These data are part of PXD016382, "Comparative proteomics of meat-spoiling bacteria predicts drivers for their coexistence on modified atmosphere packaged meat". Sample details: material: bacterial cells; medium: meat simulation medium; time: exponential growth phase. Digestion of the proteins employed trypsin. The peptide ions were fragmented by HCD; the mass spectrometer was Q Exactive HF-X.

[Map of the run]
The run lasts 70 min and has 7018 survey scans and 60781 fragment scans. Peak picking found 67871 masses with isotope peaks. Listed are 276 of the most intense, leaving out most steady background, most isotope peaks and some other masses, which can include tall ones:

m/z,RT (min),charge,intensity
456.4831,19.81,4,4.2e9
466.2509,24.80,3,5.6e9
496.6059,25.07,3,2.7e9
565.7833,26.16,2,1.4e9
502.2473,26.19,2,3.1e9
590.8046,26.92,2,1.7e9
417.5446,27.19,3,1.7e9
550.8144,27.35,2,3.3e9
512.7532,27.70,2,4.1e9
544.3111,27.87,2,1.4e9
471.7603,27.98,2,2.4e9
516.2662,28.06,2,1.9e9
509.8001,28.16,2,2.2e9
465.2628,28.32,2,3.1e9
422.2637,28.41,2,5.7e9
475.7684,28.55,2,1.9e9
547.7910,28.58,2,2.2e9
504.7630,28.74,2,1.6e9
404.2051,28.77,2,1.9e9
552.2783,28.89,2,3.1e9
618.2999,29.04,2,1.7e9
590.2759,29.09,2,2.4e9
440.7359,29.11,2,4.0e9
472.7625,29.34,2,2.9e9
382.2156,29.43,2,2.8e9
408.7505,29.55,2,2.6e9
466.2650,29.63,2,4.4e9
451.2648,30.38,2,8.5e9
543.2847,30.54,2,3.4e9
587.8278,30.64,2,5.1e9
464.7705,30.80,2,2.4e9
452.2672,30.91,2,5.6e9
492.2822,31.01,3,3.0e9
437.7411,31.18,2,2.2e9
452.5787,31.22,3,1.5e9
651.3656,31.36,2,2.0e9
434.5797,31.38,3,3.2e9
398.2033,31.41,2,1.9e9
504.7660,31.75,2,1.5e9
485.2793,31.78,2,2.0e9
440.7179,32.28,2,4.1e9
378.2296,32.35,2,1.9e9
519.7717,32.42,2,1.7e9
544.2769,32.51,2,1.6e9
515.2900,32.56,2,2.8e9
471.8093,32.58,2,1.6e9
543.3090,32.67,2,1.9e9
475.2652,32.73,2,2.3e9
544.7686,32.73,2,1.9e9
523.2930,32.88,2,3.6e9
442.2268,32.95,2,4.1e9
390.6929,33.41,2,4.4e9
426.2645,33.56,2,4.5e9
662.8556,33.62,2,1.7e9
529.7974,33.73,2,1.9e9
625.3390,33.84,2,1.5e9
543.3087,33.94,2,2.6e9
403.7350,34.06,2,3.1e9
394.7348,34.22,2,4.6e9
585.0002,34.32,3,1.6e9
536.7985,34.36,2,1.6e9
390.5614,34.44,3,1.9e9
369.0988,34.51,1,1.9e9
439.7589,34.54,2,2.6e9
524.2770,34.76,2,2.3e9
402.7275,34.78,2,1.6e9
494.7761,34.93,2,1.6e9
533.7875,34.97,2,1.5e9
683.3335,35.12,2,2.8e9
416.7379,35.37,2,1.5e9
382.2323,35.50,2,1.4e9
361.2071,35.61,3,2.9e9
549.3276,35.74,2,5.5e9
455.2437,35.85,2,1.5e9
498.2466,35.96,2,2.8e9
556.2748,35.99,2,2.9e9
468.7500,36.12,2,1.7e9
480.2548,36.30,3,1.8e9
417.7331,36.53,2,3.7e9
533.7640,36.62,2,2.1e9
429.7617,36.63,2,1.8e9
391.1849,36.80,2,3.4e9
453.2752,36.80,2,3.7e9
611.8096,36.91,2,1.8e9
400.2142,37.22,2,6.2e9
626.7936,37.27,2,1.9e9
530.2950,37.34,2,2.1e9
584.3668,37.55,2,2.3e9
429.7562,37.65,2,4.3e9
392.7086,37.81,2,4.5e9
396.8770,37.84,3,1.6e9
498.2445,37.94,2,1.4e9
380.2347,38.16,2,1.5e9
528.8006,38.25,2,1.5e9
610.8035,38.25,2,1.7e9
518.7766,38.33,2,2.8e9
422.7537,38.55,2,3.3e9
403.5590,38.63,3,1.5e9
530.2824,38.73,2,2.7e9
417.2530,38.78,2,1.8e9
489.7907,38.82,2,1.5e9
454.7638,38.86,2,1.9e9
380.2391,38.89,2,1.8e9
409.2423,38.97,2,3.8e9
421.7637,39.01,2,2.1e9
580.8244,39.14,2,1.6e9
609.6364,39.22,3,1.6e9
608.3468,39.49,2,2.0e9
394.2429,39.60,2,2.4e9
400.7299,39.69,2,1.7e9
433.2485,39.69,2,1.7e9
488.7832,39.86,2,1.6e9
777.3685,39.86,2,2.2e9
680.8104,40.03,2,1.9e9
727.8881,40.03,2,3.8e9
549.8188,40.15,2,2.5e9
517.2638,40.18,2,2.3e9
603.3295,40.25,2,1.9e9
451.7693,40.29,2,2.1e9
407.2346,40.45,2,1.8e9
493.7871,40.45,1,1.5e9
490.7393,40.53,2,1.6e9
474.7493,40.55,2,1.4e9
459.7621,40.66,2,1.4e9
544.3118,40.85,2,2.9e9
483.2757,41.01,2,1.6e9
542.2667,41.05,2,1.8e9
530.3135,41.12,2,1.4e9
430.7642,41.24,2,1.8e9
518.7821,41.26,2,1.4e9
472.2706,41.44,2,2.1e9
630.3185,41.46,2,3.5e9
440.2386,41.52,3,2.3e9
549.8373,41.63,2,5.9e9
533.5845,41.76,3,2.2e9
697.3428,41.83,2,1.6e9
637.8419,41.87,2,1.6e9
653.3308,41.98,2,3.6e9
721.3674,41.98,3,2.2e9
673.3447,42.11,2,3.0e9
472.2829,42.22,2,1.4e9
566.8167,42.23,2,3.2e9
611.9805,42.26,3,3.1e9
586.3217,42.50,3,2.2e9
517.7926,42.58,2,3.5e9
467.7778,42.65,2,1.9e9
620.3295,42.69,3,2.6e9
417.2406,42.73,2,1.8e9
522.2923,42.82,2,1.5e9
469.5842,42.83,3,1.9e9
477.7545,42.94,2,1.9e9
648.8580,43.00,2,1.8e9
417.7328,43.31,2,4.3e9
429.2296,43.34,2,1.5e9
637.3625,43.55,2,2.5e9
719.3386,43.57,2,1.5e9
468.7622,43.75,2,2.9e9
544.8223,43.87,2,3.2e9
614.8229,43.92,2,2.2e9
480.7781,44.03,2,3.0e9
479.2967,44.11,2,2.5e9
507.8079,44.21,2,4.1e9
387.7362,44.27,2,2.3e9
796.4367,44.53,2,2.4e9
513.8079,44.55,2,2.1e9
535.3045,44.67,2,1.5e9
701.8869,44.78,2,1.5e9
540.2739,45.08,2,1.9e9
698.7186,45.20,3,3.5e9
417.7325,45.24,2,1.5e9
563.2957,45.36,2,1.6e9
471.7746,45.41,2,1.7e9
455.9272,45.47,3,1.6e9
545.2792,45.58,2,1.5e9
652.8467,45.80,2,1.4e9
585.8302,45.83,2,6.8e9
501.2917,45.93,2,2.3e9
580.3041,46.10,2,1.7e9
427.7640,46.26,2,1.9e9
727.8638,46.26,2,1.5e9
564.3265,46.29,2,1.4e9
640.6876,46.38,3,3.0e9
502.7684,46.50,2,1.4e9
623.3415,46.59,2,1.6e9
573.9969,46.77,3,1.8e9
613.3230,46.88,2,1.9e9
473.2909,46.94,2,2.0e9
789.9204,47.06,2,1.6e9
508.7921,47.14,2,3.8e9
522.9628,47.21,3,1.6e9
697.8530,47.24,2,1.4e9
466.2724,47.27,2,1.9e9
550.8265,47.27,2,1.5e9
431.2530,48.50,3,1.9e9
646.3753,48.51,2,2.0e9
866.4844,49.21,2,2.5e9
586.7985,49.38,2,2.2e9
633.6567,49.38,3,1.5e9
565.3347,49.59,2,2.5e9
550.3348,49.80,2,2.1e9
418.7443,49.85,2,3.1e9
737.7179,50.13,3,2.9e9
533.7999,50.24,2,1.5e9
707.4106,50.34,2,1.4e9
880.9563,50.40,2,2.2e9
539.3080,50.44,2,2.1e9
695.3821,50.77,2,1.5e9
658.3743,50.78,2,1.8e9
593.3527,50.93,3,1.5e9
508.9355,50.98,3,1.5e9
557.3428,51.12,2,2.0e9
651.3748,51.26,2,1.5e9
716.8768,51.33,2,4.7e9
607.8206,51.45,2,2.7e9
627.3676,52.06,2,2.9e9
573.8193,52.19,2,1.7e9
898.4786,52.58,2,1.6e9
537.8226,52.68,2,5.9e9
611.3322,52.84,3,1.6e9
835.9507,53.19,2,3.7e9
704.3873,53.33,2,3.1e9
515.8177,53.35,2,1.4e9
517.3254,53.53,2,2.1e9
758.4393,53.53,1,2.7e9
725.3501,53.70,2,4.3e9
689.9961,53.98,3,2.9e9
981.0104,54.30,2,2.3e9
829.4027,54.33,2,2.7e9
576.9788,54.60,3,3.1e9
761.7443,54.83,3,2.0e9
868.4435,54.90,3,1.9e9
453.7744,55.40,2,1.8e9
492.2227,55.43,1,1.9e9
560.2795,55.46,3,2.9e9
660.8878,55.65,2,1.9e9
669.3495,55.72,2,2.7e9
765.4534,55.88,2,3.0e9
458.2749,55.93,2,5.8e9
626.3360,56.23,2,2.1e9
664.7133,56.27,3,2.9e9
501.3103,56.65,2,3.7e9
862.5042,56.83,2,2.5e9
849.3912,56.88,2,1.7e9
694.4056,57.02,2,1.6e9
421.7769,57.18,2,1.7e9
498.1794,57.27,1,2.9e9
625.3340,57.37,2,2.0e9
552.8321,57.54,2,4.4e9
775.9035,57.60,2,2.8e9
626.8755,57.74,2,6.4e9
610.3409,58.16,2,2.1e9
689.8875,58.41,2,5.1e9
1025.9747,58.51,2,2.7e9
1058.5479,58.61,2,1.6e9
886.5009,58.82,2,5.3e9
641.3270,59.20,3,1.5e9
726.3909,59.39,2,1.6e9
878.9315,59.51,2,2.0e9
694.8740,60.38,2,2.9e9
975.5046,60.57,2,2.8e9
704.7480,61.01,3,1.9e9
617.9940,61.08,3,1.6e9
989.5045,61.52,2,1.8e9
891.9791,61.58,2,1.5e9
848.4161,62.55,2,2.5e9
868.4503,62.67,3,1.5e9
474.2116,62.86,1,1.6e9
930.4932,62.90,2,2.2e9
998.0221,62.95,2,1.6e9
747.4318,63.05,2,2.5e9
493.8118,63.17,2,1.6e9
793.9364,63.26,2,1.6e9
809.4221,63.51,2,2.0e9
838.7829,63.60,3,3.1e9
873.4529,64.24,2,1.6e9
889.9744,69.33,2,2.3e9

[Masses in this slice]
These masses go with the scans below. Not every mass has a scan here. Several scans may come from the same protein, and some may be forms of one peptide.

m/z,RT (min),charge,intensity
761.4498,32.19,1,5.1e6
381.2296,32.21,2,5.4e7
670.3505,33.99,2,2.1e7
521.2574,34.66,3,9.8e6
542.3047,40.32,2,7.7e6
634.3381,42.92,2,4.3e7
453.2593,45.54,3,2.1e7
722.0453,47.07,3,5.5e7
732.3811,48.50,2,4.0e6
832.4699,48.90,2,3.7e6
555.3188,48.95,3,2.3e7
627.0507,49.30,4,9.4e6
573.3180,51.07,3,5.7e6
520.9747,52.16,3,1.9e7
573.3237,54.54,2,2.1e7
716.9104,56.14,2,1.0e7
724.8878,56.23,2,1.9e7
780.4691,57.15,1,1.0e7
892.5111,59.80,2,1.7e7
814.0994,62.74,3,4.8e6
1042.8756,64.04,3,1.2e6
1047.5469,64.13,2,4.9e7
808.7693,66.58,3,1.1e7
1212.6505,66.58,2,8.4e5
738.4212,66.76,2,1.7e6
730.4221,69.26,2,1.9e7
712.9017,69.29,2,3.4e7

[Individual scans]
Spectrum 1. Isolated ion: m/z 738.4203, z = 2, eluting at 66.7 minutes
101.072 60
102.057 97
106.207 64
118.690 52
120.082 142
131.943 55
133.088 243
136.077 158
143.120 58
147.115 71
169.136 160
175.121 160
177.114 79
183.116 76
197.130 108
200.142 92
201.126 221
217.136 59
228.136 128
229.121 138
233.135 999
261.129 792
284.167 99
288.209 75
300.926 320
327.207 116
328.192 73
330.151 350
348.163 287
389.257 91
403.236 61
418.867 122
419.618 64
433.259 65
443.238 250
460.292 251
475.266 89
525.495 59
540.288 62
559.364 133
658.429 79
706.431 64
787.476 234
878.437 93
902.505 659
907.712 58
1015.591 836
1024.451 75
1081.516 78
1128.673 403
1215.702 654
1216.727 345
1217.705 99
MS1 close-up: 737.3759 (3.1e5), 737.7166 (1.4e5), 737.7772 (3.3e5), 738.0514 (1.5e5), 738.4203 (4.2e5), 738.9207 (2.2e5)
Identified fragments: y1 +R = 175.121; y2 +I = 288.209; y3 +T = 389.257; y4 +A = 460.292; y5 +V = 559.364; y6 +V = 658.429; y7 +E = 787.476; y8 +D = 902.505; y9 +L = 1015.591; y10 +I = 1128.673; y11 +S = 1215.702; b2 +M[+15.9949]L = 261.129; b3 +S = 348.163; b2-64 = 197.130; b3-18 = 330.151; b4-18 = 443.238; a2 = 233.135; internal LS-18 = 183.116; internal LS = 201.126; internal LD = 229.121; internal EVV = 328.192; Imm-E = 102.057
Peptide: M[+15.9949]LSILDEVVATIR
How sure: confident

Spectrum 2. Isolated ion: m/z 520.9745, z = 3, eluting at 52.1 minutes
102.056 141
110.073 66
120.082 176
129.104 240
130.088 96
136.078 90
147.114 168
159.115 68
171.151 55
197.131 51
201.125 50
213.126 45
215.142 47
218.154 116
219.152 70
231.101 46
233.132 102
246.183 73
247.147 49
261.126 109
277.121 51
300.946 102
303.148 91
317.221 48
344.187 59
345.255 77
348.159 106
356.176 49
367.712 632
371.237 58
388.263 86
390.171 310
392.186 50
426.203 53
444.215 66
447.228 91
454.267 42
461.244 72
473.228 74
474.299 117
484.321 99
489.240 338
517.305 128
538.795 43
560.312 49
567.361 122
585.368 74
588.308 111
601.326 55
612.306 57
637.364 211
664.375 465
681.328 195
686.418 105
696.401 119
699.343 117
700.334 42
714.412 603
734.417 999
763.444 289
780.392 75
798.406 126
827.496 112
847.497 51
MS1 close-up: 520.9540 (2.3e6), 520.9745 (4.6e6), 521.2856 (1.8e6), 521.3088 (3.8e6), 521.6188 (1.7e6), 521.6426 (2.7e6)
Identified fragments: y1 +K = 147.114; y2 +V = 246.183; y3 +V = 345.255; y4 +E = 474.299; y5 +Y = 637.364; y6 +P = 734.417; y6^2+ = 367.712; y7 +L = 847.497; b3 +KIE = 371.237; b4 +I = 484.321; b5 +T = 585.368; b6 +E = 714.412; b7 +L = 827.496; y1-18 = 129.104; y1-17 = 130.088; b5-18 = 567.361; b6-18 = 696.401; b8-17^2+ = 454.267; a6 = 686.418; internal IT-18 = 197.131; internal IT = 215.142; internal TE = 231.101; internal PY-28 = 233.132; internal PY = 261.126; internal EIT = 344.187; internal PYE = 390.171; internal YEV = 392.186; internal EITE = 473.228; internal PYEV = 489.240; internal PYEVV = 588.308; Imm-E = 102.056; Imm-Y = 136.078
Peptide: KIEITELPYEVVK
How sure: confident

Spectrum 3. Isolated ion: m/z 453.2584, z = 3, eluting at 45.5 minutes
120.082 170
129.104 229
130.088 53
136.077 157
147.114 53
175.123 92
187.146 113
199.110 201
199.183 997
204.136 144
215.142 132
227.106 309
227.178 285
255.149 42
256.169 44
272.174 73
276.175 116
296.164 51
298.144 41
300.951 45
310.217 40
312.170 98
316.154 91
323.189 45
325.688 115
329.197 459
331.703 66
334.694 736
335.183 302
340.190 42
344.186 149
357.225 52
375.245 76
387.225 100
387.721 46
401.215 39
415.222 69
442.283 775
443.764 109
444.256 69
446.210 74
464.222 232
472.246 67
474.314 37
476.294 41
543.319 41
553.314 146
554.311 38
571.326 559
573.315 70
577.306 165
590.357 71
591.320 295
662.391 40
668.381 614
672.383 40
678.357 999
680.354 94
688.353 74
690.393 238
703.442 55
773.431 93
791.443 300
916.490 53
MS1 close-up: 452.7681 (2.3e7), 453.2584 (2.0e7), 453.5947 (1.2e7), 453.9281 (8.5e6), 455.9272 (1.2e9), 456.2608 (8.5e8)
Identified fragments: y1 +R = 175.123; y2 +P = 272.174; y3 +G = 329.197; y4 +I = 442.283; y5 +E = 571.326; y6 +P = 668.381; y6^2+ = 334.694; b2 +FK = 276.175; b3 +V = 375.245; b4 +T = 476.294; b5 +D = 591.320; b5^2+ = 296.164; b6 +V = 690.393; b8 +PE = 916.490; y2-17 = 255.149; y3-17 = 312.170; y5-18 = 553.314; y6-18^2+ = 325.688; b5-18 = 573.315; b6-18 = 672.383; internal PE-28 = 199.110; internal PE = 227.106; internal VTD-18 = 298.144; internal VTD = 316.154; internal PEI = 340.190; internal VTDV = 415.222; Imm-F = 120.082
Peptide: FKVTDVPEIGPR
How sure: confident
Likely also present: ILTIEMGK, charge 2, m/z 452.77; its peaks: y1 = 147.114; y2 = 204.136; b2 = 227.178; y4 = 464.222; y5 = 577.306; y6 = 678.357; y7 = 791.443

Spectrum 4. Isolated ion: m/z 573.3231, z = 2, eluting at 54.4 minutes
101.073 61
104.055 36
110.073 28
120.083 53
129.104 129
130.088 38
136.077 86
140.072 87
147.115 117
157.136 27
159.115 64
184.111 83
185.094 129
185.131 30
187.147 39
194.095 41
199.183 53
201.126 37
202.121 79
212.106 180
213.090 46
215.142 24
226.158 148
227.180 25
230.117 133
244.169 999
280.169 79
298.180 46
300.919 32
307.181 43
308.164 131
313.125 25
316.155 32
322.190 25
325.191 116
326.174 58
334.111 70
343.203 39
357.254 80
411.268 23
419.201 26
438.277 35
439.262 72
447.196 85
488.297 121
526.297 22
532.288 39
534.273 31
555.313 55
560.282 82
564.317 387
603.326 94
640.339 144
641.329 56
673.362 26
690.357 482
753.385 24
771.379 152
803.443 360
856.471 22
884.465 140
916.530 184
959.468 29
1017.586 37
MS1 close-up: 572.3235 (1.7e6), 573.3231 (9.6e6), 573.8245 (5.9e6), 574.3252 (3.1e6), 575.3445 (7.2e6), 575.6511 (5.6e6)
Identified fragments: y1 +K = 147.115; y2 +P = 244.169; y3 +L = 357.254; y4 +M = 488.297; y5 +D = 603.326; y6 +S = 690.357; y7 +L = 803.443; y8 +I = 916.530; y9 +T = 1017.586; b2 +QT = 230.117; b3 +I = 343.203; y1-18 = 129.104; y1-17 = 130.088; y2-18 = 226.158; b2-18 = 212.106; b2-17 = 213.090; b3-18 = 325.191; b3-17 = 326.174; b4-18 = 438.277; b4-17 = 439.262; b5-17 = 526.297; b6-18 = 640.339; b7-18 = 771.379; b8-18 = 884.465; a1 = 101.073; a2 = 202.121; precursor-18^2+ = 564.317; internal TI-28 = 187.147; internal IL-28 = 199.183; internal LS = 201.126; internal TI = 215.142; internal IL = 227.180; internal LSD = 316.155; internal SDM = 334.111; internal LSDM = 447.196; Imm-M = 104.055
Peptide: QTILSDMLPK
How sure: confident

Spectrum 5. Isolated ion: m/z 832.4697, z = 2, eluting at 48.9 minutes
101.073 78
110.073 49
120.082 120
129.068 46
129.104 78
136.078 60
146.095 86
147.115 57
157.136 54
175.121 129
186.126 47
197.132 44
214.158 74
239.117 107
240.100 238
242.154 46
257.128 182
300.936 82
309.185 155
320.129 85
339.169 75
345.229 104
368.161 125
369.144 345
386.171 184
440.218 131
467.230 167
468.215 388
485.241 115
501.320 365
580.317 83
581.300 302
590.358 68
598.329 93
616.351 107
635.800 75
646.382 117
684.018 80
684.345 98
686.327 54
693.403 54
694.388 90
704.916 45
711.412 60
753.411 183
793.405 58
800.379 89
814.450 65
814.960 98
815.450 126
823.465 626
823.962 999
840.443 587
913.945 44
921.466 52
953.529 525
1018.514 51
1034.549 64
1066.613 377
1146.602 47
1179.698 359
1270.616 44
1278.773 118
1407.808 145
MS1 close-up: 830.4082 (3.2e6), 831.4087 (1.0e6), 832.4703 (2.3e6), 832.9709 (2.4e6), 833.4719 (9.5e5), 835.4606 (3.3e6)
Identified fragments: y1 +R = 175.121; y3 +GL = 345.229; y5 +GV = 501.320; y6 +D = 616.351; y7 +H = 753.411; y8 +S = 840.443; y9 +L = 953.529; y10 +L = 1066.613; y11 +L = 1179.698; y11^2+ = 590.358; y12 +V = 1278.773; y13 +E = 1407.808; b2 +QQ = 257.128; b3 +E = 386.171; b4 +V = 485.241; b5 +L = 598.329; b6 +L = 711.412; b2-18 = 239.117; b2-17 = 240.100; b3-18 = 368.161; b3-17 = 369.144; b4-18 = 467.230; b4-17 = 468.215; b5-18 = 580.317; b5-17 = 581.300; b6-18 = 693.403; b6-17 = 694.388; b10-17 = 1146.602; a1 = 101.073; precursor-18^2+ = 823.465; precursor-17^2+ = 823.962; Imm-H = 110.073
Peptide: QQEVLLLSHDGVGLR
How sure: confident

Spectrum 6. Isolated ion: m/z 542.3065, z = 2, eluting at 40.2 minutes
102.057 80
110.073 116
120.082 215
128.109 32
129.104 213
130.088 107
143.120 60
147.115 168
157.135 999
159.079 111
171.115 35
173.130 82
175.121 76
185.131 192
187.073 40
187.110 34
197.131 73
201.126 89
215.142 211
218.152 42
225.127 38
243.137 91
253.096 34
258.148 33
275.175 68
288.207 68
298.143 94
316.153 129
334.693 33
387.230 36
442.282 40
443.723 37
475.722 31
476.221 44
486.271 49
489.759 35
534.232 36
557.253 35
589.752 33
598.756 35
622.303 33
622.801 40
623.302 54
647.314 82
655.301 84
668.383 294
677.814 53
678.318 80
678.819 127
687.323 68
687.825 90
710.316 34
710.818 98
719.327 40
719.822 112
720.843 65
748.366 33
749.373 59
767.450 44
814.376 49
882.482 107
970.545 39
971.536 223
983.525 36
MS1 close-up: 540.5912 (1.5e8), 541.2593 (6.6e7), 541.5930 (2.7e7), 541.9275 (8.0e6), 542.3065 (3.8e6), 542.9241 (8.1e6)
Identified fragments: y1 +R = 175.121; y4 +IGP = 442.282; y6 +PE = 668.383; y6^2+ = 334.693; y7 +V = 767.450; y8 +D = 882.482; y9 +T = 983.525; b2 +VT = 201.126; b3 +D = 316.153; b3-18 = 298.143; b6-18 = 623.302; a2 = 173.130; Imm-E = 102.057
Peptide: VTDVPEIGPR as its M+1 isotope
How sure: confident

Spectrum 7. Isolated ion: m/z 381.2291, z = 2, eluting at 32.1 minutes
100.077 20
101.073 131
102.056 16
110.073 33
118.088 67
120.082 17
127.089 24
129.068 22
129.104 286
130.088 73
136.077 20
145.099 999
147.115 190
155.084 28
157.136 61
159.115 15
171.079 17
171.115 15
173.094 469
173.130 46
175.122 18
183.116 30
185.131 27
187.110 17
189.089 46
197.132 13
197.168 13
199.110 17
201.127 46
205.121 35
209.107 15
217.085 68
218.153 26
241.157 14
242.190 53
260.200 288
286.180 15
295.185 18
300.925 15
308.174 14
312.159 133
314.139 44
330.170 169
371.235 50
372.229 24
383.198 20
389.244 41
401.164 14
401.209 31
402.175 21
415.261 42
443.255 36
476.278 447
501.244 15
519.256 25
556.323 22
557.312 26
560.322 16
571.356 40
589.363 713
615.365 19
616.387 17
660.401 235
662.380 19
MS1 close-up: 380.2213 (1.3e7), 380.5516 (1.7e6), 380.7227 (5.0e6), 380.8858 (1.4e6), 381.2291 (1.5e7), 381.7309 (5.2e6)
Identified fragments: y1 +K = 147.115; y2 +I = 260.200; y3 +E = 389.244; y4 +S = 476.278; y5 +I = 589.363; y5^2+ = 295.185; y6 +A = 660.401; b2 +TA = 173.094; b3 +I = 286.180; y1-18 = 129.104; y1-17 = 130.088; y2-18 = 242.190; y3-18 = 371.235; y5-18 = 571.356; b2-18 = 155.084; a2 = 145.099; internal AI-28 = 157.136; internal IS-28 = 173.130; internal IS-18 = 183.116; internal AI = 185.131; internal SE-28 = 189.089; internal IS = 201.127; internal SE = 217.085; internal ISE-18 = 312.159; internal ISE = 330.170; internal AISE = 401.209; internal ISEI = 443.255; Imm-E = 102.056
Peptide: TAISEIK
How sure: confident

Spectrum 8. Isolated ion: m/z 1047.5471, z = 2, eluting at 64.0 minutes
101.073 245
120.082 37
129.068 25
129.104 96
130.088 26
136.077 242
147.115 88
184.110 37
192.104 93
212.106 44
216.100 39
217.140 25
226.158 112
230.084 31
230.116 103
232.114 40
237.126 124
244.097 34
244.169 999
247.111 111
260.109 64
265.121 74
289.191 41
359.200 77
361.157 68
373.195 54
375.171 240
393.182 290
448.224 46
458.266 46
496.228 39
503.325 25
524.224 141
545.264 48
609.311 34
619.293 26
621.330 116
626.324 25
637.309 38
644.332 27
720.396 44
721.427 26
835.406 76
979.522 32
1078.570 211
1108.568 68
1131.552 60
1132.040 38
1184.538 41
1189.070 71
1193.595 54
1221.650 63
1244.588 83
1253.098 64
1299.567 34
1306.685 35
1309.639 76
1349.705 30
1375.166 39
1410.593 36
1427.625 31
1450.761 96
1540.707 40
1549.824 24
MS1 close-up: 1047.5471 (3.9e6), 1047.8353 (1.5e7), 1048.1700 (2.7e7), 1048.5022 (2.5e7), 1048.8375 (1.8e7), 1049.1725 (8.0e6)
Identified fragments: y1 +K = 147.115; y3 +AA = 289.191; y5 +TL = 503.325; y7 +FA = 721.427; y9 +EE = 979.522; y10 +E = 1108.568; y11 +L = 1221.650; y12 +Q = 1349.705; y13 +T = 1450.761; y14 +V = 1549.824; b5 = 545.264; b6 +V = 644.332; y1-18 = 129.104; y1-17 = 130.088; b6-18 = 626.324; Imm-Q = 101.073; Imm-F = 120.082
Peptide: LTNTDVTQLEEEFATLAAK
How sure: fairly confident

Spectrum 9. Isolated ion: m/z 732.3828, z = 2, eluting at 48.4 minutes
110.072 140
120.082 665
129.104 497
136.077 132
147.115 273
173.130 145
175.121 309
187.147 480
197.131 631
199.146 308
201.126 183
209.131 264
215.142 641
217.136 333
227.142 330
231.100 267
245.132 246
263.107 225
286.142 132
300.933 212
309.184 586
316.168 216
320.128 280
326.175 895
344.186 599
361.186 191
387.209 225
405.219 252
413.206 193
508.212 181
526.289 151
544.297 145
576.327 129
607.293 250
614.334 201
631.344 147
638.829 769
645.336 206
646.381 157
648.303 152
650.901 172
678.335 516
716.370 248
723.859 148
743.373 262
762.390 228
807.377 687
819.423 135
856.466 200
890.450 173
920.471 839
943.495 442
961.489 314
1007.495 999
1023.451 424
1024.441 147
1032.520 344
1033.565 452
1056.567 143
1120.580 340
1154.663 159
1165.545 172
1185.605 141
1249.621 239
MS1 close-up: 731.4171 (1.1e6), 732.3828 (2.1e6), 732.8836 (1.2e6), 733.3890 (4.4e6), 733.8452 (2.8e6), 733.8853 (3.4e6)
Identified fragments: y1 +R = 175.121; y3 +GE = 361.186; y5 +VM[+15.9949] = 607.293; y6 +A = 678.335; y7 +E = 807.377; y9 +SL = 1007.495; y10 +L = 1120.580; y11 +E = 1249.621; b2 +IT = 215.142; b3 +E = 344.186; y6-64 = 614.334; y7-64 = 743.373; y8-64 = 856.466; y9-64 = 943.495; b2-18 = 197.131; b3-18 = 326.175; b5-18 = 526.289; a2 = 187.147
Peptide: ITELSLEAVM[+15.9949]GER
How sure: confident

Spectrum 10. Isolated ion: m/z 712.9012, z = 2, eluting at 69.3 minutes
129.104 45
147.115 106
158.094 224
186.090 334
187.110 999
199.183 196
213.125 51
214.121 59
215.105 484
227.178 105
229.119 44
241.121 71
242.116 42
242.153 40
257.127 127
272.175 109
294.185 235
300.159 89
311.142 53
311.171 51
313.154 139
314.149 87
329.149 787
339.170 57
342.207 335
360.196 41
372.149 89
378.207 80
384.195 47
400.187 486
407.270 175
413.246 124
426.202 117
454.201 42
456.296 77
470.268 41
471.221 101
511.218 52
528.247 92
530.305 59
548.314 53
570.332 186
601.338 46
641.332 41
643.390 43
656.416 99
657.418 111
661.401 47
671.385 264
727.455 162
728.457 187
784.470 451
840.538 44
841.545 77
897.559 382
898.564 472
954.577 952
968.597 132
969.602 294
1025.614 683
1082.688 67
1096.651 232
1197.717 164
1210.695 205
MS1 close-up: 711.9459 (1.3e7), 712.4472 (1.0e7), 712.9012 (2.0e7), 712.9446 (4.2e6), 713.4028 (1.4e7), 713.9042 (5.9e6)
Identified fragments: y1 +K = 147.115; y2 +F = 294.185; y3 +L = 407.270; y4 +Y = 570.332; y5 +T = 671.385; y6 +L = 784.470; y7 +I = 897.559; y8 +G = 954.577; y9 +A = 1025.614; y10 +A = 1096.651; y11 +N = 1210.695; b2 +DV = 215.105; b3 +N = 329.149; b4 +A = 400.187; b5 +A = 471.221; b6 +G = 528.247; b7 +I = 641.332; y1-18 = 129.104; b3-18 = 311.142; b5-17 = 454.201; b6-17 = 511.218; a2 = 187.110; internal NA-28 = 158.094; internal NA = 186.090; internal VN = 214.121; internal AGI = 242.153; internal NAA = 257.127; internal NAAG = 314.149; internal LTY-18 = 360.196; internal LTY = 378.207
Peptide: DVNAAGILTYLFK
How sure: confident
Likely also present: LLDLAGLASILAPR, charge 2, m/z 711.95; its peaks: b2 = 227.178; y2 = 272.175; b3 = 342.207; y4 = 456.296; y6 = 656.416; y7 = 727.455; y8 = 840.538; y10 = 968.597

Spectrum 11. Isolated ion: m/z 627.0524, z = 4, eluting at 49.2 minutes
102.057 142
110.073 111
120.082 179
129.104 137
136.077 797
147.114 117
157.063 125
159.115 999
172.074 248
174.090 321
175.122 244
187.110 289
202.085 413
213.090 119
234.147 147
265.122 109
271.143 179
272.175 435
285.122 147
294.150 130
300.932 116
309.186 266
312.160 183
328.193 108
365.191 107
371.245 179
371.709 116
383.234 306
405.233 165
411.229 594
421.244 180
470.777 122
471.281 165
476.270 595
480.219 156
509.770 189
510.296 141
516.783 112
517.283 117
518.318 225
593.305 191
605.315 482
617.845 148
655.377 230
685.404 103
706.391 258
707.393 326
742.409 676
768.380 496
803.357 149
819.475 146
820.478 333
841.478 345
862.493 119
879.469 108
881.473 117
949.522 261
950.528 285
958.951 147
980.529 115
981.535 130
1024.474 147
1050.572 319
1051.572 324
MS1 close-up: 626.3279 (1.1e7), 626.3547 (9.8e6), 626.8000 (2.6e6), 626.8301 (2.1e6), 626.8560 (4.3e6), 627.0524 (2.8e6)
Identified fragments: y1 +R = 175.122; y3 +MV = 405.233; y4 +A = 476.270; y5 +E = 605.315; y6 +Y = 768.380; y7 +I = 881.473; y17^2+ = 958.951; y18^2+ +M = 1024.474; b2 +SV = 187.110; b16-18^2+ = 803.357; a2 = 159.115; internal VGN = 271.143; Imm-E = 102.057; Imm-H = 110.073; Imm-F = 120.082; Imm-Y = 136.077
Peptide: SVGNVMGNFHPHGDSSIYEAMVR as its M+1 isotope
How sure: fairly confident

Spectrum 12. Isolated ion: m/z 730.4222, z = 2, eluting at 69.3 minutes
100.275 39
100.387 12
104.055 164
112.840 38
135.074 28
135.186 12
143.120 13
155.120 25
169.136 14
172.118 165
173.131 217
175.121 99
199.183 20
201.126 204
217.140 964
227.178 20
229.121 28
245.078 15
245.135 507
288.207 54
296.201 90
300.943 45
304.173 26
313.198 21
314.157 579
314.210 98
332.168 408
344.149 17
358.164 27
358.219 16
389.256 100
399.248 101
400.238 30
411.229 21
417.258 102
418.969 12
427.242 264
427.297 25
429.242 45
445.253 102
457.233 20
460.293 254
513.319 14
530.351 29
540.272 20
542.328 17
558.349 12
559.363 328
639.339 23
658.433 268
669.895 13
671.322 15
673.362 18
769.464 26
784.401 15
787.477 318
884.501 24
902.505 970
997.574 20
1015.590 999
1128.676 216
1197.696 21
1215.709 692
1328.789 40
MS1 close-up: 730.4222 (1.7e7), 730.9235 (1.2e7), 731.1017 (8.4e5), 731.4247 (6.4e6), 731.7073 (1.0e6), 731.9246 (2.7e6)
Against scan 1, this peptide measures about 16.00 Da lighter. The peaks in common include that scan's y4, y5, y6, y7, y8, y9, y10 and y11. Moved by the same mass: that scan's b2 to 245.135, b3 to 332.168.
Identified fragments: y1 +R = 175.121; y2 +I = 288.207; y3 +T = 389.256; y4 +A = 460.293; y5 +V = 559.363; y6 +V = 658.433; y7 +E = 787.477; y8 +D = 902.505; y9 +L = 1015.590; y10 +I = 1128.676; y11 +S = 1215.709; y12 +L = 1328.789; b2 +ML = 245.135; b3 +S = 332.168; b4 +I = 445.253; b6 +LD = 673.362; y7-18 = 769.464; y8-18 = 884.501; y9-18 = 997.574; y11-18 = 1197.696; b3-18 = 314.157; b4-18 = 427.242; b7-18 = 784.401; a2 = 217.140; a3 = 304.173; a4 = 417.258; internal LS-28 = 173.131; internal IL-28 = 199.183; internal LS = 201.126; internal IL = 227.178; internal LD = 229.121; internal DE = 245.078; internal LSI-18 = 296.201; internal LSI = 314.210; internal DEV = 344.149; internal LDE = 358.164; internal LSIL = 427.297; internal SILD = 429.242; internal LDEV = 457.233; Imm-M = 104.055
Peptide: MLSILDEVVATIR
How sure: confident

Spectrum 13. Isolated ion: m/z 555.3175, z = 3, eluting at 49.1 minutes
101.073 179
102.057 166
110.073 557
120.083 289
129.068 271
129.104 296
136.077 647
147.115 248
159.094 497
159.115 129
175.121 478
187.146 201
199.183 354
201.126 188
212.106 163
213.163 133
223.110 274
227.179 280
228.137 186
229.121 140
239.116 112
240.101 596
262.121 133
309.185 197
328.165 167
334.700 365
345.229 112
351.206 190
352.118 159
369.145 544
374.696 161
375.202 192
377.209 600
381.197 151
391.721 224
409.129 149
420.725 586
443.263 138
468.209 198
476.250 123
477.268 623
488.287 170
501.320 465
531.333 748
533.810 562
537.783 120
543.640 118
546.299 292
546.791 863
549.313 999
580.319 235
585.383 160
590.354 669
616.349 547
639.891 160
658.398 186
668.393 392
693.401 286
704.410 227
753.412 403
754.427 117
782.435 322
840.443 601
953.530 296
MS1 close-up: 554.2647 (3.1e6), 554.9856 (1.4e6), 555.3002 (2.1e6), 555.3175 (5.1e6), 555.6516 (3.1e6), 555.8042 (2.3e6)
Same neutral mass as scan 5, in a different charge state and at about the same time. Recurring here: scan 5's y1, y3, y5, y6, y7, y8, y9 and y11^2+.
Identified fragments: y1 +R = 175.121; y3 +GL = 345.229; y5 +GV = 501.320; y6 +D = 616.349; y7 +H = 753.412; y7^2+ = 377.209; y8 +S = 840.443; y8^2+ = 420.725; y9 +L = 953.530; y9^2+ = 477.268; y10^2+ +L = 533.810; y11^2+ +L = 590.354; y12^2+ +V = 639.891; y13^2+ +E = 704.410; b2-18 = 239.116; b2-17 = 240.101; b3-17 = 369.145; b5-18 = 580.319; b6-18 = 693.401; a1 = 101.073; precursor-18^3+ = 549.313; internal LL-28 = 199.183; internal LS = 201.126; internal VL = 213.163; internal LL = 227.179; internal EV = 229.121; Imm-E = 102.057; Imm-H = 110.073
Peptide: QQEVLLLSHDGVGLR
How sure: confident

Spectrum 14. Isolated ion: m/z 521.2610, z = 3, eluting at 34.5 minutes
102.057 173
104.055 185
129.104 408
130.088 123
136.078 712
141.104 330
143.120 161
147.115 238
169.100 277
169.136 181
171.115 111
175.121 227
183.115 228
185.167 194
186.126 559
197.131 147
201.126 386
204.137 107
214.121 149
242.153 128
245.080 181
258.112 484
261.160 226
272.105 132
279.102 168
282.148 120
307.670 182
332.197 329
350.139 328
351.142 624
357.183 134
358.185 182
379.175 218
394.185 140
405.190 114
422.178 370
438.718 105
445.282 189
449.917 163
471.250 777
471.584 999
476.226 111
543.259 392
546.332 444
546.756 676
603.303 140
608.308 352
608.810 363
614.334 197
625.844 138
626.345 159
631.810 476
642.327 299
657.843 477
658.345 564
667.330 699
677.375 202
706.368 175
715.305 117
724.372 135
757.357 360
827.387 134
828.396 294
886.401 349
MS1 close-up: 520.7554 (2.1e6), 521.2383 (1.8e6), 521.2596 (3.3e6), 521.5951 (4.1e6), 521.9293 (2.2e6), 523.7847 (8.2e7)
Identified fragments: y1 +R = 175.121; y7^2+ = 438.718; y9^2+ +SE = 546.756; y10^2+ +I = 603.303; y11^2+ +G = 631.810; y12^2+ +A = 667.330; b4 = 357.183; b3-18 = 282.148; a1 = 102.057; a2 = 201.126; internal AGI = 242.153
Peptide: EVAGISEVRDESDR
How sure: confident

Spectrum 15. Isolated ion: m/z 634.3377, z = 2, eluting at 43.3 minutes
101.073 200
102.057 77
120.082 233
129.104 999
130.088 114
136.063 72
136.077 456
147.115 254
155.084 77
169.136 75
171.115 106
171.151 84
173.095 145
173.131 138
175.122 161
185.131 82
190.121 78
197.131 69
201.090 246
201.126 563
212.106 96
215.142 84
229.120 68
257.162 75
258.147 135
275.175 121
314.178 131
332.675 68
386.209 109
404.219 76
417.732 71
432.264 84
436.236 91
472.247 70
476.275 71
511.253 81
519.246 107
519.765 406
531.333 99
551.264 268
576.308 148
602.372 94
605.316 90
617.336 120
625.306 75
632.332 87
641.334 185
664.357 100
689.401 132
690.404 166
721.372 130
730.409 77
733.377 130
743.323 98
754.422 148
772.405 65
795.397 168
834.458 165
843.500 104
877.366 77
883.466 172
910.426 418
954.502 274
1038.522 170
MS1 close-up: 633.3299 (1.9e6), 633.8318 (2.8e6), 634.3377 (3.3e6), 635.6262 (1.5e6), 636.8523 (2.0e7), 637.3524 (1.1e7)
Identified fragments: y1 +R = 175.122; y5 = 641.334; y6 +I = 754.422; y7 +E = 883.466; y8 +A = 954.502; b2 +AE = 201.090; b3 +I = 314.178; a2 = 173.095; Imm-E = 102.057; Imm-Y = 136.077
Peptide: AEIAEITTTYR
How sure: confident

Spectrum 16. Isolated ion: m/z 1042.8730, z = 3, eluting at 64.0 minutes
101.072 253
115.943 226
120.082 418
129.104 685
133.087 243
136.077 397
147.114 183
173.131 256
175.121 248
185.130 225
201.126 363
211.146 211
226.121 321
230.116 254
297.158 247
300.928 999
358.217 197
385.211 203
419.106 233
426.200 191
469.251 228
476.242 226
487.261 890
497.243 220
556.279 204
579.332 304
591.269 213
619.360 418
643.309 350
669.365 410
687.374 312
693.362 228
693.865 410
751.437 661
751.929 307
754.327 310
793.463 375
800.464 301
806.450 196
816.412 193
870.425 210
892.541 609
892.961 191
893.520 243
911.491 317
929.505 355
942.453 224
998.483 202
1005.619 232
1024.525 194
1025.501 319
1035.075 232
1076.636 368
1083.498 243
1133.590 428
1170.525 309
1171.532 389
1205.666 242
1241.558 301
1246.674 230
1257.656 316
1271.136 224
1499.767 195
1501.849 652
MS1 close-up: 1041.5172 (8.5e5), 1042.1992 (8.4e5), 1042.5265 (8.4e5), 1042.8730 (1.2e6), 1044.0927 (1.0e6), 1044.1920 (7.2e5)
Identified fragments: y1 +R = 175.121; y4 +QLY = 579.332; y6 +TL = 793.463; y7 +V = 892.541; y8 +I = 1005.619; y13 = 1501.849; y13^2+ = 751.437; b6 = 643.309; y14-18^2+ = 806.450; internal PQA = 297.158; internal AEAI = 385.211; internal PQAE = 426.200; internal PQAEA = 497.243; Imm-Q = 101.072; Imm-F = 120.082; Imm-Y = 136.077
Peptide: DATQNLIDSYQFTQPQAEAIVTLQLYR
How sure: fairly confident

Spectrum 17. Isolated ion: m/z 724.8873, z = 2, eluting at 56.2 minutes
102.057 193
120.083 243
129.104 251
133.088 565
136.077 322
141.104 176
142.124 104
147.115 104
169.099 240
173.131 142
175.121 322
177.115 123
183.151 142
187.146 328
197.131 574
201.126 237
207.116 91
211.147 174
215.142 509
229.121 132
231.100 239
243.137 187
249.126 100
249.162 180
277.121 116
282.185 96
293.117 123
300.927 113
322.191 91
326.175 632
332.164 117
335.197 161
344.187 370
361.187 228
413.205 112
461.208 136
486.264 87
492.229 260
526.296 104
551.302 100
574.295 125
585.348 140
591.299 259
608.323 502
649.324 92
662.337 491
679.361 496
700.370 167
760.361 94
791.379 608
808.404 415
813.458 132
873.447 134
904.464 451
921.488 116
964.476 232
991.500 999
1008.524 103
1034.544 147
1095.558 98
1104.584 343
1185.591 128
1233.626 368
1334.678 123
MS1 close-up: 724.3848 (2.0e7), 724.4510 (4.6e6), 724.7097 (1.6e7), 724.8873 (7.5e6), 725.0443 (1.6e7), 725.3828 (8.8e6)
Identified fragments: y1 +R = 175.121; y3 +GE = 361.187; y4 +M = 492.229; y5 +V = 591.299; y6 +A = 662.337; y7 +E = 791.379; y8 +L = 904.464; y9 +S = 991.500; y10 +L = 1104.584; y11 +E = 1233.626; y12 +T = 1334.678; b2 +IT = 215.142; b3 +E = 344.187; b2-18 = 197.131; b3-18 = 326.175; b5-18 = 526.296; a2 = 187.146; internal LS-28 = 173.131; internal LS = 201.126; internal TE = 231.100; internal EL = 243.137; Imm-E = 102.057
Peptide: ITELSLEAVMGER as its M+1 isotope
How sure: confident

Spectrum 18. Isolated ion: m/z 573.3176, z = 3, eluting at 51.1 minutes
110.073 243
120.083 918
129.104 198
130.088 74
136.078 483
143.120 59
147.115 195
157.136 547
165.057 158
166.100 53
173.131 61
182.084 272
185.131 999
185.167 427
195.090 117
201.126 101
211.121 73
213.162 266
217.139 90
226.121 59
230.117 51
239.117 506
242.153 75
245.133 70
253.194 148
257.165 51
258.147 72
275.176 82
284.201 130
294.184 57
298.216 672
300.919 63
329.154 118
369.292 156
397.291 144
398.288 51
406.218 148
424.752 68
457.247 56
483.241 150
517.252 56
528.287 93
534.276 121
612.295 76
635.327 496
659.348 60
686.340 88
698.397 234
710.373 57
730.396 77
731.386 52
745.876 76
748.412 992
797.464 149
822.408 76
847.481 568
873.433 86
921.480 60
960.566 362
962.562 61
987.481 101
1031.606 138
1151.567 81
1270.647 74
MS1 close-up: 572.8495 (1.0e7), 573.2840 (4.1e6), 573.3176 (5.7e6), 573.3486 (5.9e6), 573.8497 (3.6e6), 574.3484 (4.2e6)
Identified fragments: y1 +K = 147.115; y2 +F = 294.184; y3 +Y = 457.247; y4 +A = 528.287; y6 +GI = 698.397; y7 +V = 797.464; b6 = 659.348; b7 +Y = 822.408; b8 +V = 921.480; y1-18 = 129.104; y1-17 = 130.088; Imm-F = 120.083; Imm-Y = 136.078
Peptide: LKTDNSYVVGIAYFK
How sure: confident
Likely also present: LALVLTQMQK, charge 2, m/z 572.85; its peaks: b2 = 185.131; y2 = 275.176; b3 = 298.216; y3 = 406.218; y4 = 534.276; y5 = 635.327; y6 = 748.412; y7 = 847.481; y8 = 960.566; y9 = 1031.606

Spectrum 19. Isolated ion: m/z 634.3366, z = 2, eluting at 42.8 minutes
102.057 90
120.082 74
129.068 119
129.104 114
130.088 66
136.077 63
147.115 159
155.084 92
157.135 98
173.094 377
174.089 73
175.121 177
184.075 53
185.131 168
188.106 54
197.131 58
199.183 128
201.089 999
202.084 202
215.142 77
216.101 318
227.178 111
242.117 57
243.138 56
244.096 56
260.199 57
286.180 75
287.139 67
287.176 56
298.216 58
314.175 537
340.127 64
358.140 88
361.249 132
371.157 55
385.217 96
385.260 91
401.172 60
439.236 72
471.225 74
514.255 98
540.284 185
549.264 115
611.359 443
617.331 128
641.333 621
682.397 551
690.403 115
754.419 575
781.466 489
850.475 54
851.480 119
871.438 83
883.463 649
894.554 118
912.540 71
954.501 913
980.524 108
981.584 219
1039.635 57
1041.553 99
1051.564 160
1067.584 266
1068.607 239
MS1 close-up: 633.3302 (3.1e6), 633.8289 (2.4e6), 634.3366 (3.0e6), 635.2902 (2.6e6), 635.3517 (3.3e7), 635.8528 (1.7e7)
Same precursor as scan 15 and at about the same time. Shared peaks include scan 15's b2, b3, y1, y5, y6, y7 and y8.
Identified fragments: y1 +R = 175.121; y3 +TY = 439.236; y4 +T = 540.284; y5 +T = 641.333; y6 +I = 754.419; y7 +E = 883.463; y8 +A = 954.501; y9 +I = 1067.584; b2 +AE = 201.089; b3 +I = 314.175; b4 +A = 385.217; b5 +E = 514.255; a2 = 173.094; a3 = 286.180; internal IA-28 = 157.135; internal IA = 185.131; internal IT-18 = 197.131; internal IT = 215.142; internal EI = 243.138; Imm-E = 102.057; Imm-Y = 136.077
Peptide: AEIAEITTTYR
How sure: confident

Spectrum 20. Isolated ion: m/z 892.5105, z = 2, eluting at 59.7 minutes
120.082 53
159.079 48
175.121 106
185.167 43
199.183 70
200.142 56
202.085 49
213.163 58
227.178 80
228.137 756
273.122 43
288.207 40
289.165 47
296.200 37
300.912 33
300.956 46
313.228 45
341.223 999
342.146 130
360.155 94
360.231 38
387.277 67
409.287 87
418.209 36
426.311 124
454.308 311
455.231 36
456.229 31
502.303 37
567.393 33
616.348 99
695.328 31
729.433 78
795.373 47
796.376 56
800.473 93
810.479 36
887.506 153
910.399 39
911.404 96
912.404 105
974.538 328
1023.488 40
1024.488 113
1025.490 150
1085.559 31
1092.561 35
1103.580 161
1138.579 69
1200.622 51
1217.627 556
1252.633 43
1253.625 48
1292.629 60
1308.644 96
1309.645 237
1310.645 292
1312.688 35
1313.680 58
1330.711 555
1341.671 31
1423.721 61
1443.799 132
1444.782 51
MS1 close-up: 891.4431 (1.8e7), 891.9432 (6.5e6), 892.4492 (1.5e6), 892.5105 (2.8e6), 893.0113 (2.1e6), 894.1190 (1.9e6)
Identified fragments: y1 +R = 175.121; y2 +I = 288.207; y3 +V = 387.277; y4 +D = 502.303; y5 +N = 616.348; y6 +L = 729.433; y7 +A = 800.473; y8 +S = 887.506; y9 +S = 974.538; y10 +E = 1103.580; y11 +N = 1217.627; y12 +I = 1330.711; y13 +I = 1443.799; b2 +LN = 228.137; b3 +L = 341.223; b4 +I = 454.308; b5 +I = 567.393; b7 +NE = 810.479; y12-17 = 1313.680; a2 = 200.142; a3 = 313.228; a4 = 426.311; internal SA = 159.079; internal VI-28 = 185.167; internal LI-28 = 199.183; internal VI = 213.163; internal LI = 227.178
Peptide: LNLIINESSALNDVIR
How sure: confident

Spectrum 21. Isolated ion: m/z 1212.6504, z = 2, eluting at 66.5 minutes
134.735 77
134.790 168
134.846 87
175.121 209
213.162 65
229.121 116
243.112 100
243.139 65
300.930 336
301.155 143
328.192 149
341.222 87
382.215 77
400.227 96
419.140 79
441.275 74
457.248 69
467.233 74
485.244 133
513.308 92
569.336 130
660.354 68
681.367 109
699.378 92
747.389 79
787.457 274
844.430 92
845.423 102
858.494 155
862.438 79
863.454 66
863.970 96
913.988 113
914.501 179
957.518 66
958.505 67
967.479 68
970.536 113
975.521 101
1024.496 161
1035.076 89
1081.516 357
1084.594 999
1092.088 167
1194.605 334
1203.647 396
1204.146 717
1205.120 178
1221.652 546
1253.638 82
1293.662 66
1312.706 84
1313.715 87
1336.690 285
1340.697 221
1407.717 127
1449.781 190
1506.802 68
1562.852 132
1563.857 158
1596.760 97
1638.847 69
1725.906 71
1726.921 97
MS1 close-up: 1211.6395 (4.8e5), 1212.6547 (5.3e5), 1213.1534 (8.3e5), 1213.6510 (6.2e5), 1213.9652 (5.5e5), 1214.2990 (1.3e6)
Identified fragments: y1 +R = 175.121; y7 = 787.457; y8 +A = 858.494; y10 +PE = 1084.594; y11 +H = 1221.652; y12 +D = 1336.690; y13 +L = 1449.781; y14 +L = 1562.852; y15 +Y = 1725.906; y15^2+ = 863.454; y16^2+ +T = 913.988; y17^2+ +L = 970.536; b2 +EI = 243.139; b5 +NGA = 485.244; b7 +LT = 699.378; b8 +Y = 862.438; b9 +L = 975.521; b11 +LD = 1203.647; b12 +H = 1340.697; b5-18 = 467.233; b7-18 = 681.367; b8-18 = 844.430; b8-17 = 845.423; b9-18 = 957.518; b9-17 = 958.505; a5 = 457.248; a12 = 1312.706; precursor-17^2+ = 1204.146; internal LD = 229.121; internal NGA = 243.112; a12 isotope = 1313.715; y14 isotope = 1563.857; y15 isotope = 1726.921
Peptide: EINGALTYLLDHPEAPLSALMR
How sure: confident

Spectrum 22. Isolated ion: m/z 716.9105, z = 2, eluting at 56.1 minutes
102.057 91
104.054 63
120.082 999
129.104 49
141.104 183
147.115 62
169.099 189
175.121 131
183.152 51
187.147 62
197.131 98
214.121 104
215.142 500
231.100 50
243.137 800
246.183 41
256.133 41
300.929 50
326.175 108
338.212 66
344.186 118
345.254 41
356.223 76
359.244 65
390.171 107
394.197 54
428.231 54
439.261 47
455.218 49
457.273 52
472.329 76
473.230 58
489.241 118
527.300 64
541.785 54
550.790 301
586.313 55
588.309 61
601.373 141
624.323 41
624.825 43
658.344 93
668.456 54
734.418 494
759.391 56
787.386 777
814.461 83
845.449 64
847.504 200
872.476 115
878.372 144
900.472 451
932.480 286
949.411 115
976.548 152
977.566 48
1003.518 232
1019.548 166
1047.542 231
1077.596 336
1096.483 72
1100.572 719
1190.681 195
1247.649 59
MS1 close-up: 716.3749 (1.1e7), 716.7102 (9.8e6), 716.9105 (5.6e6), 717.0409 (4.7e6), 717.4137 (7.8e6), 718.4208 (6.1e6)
Compared with scan 2, the neutral mass is about 128.10 Da lighter. The peaks in common include scan 2's y1, y2, y3, y6 and y7. Shifted by that mass: scan 2's b3 to 243.137 (b2 here), b4 to 356.223 (b3 here), b5 to 457.273 (b4 here), b6 to 586.313 (b5 here).
Identified fragments: y1 +K = 147.115; y2 +V = 246.183; y3 +V = 345.254; y6 +PYE = 734.418; y7 +L = 847.504; y8 +E = 976.548; y9 +T = 1077.596; y10 +I = 1190.681; b2 +IE = 243.137; b3 +I = 356.223; b4 +T = 457.273; b5 +E = 586.313; y1-18 = 129.104; b3-18 = 338.212; b4-18 = 439.261; a2 = 215.142; internal EIT-18 = 326.175; internal EIT = 344.186; internal PYE = 390.171; internal EITE = 473.230; internal PYEV = 489.241; internal PYEVV = 588.309; Imm-E = 102.057
Peptide: IEITELPYEVVK
How sure: confident
Likely also present: VRGDVMEIFPASEDELALR, charge 3, m/z 716.37; its peaks: y1 = 175.121; y3 = 359.244; b4 = 428.231; y4 = 472.329; b5 = 527.300; y5 = 601.373; b6 = 658.344; b7 = 787.386; y7 = 845.449; b8 = 900.472; y8 = 932.480; y9 = 1003.518; b9 = 1047.542; y10 = 1100.572; y11 = 1247.649

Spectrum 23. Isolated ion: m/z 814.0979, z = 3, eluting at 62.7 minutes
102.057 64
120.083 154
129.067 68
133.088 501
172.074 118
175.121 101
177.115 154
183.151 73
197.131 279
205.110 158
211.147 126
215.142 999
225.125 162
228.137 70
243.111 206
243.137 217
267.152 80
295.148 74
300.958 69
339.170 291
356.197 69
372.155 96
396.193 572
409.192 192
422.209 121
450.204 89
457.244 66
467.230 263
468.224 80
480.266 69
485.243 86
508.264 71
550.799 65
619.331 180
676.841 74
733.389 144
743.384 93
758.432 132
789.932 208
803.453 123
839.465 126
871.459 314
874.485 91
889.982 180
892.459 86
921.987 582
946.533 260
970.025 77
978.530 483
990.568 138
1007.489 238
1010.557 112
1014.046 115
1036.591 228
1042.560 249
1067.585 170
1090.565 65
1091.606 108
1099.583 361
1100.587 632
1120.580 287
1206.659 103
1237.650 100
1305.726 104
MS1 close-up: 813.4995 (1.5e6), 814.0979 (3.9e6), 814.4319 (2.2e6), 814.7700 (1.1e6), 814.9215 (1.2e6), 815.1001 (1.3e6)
Compared with scan 21, this peptide measures about 15.99 Da heavier. Recurring here: that scan's b2, b5 and y1. Moved by the same mass, divided by the ion's charge: scan 21's y7 to 803.453, y8 to 874.485, y10 to 1100.587, y11 to 1237.650, y15^2+ to 871.459.
Identified fragments: y1 +R = 175.121; y7 = 803.453; y8 +A = 874.485; y10 +PE = 1100.587; y10^2+ = 550.799; y11 +H = 1237.650; y11^2+ = 619.331; y12^2+ +D = 676.841; y13^2+ +L = 733.389; y14^2+ +L = 789.932; y15^2+ +Y = 871.459; y16^2+ +T = 921.987; y17^2+ +L = 978.530; y18^2+ +A = 1014.046; y19^2+ +G = 1042.560; y20^2+ +N = 1099.583; b2 +EI = 243.137; b5 +NGA = 485.243; y10-64 = 1036.591; y15-64^2+ = 839.465; y16-64^2+ = 889.982; y17-64^2+ = 946.533; y17-17^2+ = 970.025; y19-64^2+ = 1010.557; y20-64^2+ = 1067.585; y20-18^2+ = 1090.565; b2-18 = 225.125; b3-18 = 339.170; b4-18 = 396.193; b5-18 = 467.230; a1 = 102.057; a2 = 215.142; a5 = 457.244; internal GA = 129.067; internal NG = 172.074; internal PL-28 = 183.151; internal PL = 211.147; internal IN = 228.137; internal NGA = 243.111; internal INGA = 356.197
Peptide: EINGALTYLLDHPEAPLSALM[+15.9949]R
How sure: confident

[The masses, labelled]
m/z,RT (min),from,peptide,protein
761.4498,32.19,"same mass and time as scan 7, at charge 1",TAISEIK,parC
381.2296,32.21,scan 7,TAISEIK,parC
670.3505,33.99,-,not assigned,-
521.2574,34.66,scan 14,EVAGISEVRDESDR,parC
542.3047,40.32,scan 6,VTDVPEIGPR as its M+1 isotope,parC
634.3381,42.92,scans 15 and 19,AEIAEITTTYR,parC
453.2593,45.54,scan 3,FKVTDVPEIGPR,parC
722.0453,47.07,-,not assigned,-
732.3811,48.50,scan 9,ITELSLEAVM[+15.9949]GER,parC
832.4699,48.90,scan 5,QQEVLLLSHDGVGLR,parC
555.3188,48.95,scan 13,QQEVLLLSHDGVGLR,parC
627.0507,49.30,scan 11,SVGNVMGNFHPHGDSSIYEAMVR as its M+1 isotope,parC
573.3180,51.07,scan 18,LKTDNSYVVGIAYFK,parC
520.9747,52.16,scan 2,KIEITELPYEVVK,parC
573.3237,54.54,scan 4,QTILSDMLPK,parC
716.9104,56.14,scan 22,IEITELPYEVVK,parC
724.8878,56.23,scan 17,ITELSLEAVMGER as its M+1 isotope,parC
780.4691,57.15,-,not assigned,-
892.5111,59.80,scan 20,LNLIINESSALNDVIR,parC
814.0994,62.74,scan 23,EINGALTYLLDHPEAPLSALM[+15.9949]R,parC
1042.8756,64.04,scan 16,DATQNLIDSYQFTQPQAEAIVTLQLYR,parC (or a close relative)
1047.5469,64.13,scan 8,LTNTDVTQLEEEFATLAAK,parC
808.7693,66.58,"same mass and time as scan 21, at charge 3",EINGALTYLLDHPEAPLSALMR,parC
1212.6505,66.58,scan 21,EINGALTYLLDHPEAPLSALMR,parC
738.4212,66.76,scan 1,M[+15.9949]LSILDEVVATIR,parC
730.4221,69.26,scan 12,MLSILDEVVATIR,parC
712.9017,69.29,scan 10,DVNAAGILTYLFK,parC

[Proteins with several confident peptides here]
- Scans 1, 2, 3, 4, 5, 6, 7, 8, 9, 10, 11, 12, 13, 14, 15, 16, 17, 18, 19, 20, 21, 22 and 23: 18 peptides of DNA topoisomerase 4 subunit A (parC, A0AB35FX52). These scans cover residues 5-17, 66-88, 186-207, 243-249, 254-266, 281-294, 306-318, 382-394, 401-446, 450-476, 616-625, 637-651 and 655-681 of its 812 residues. 1 of the peptides could also come from a close relative.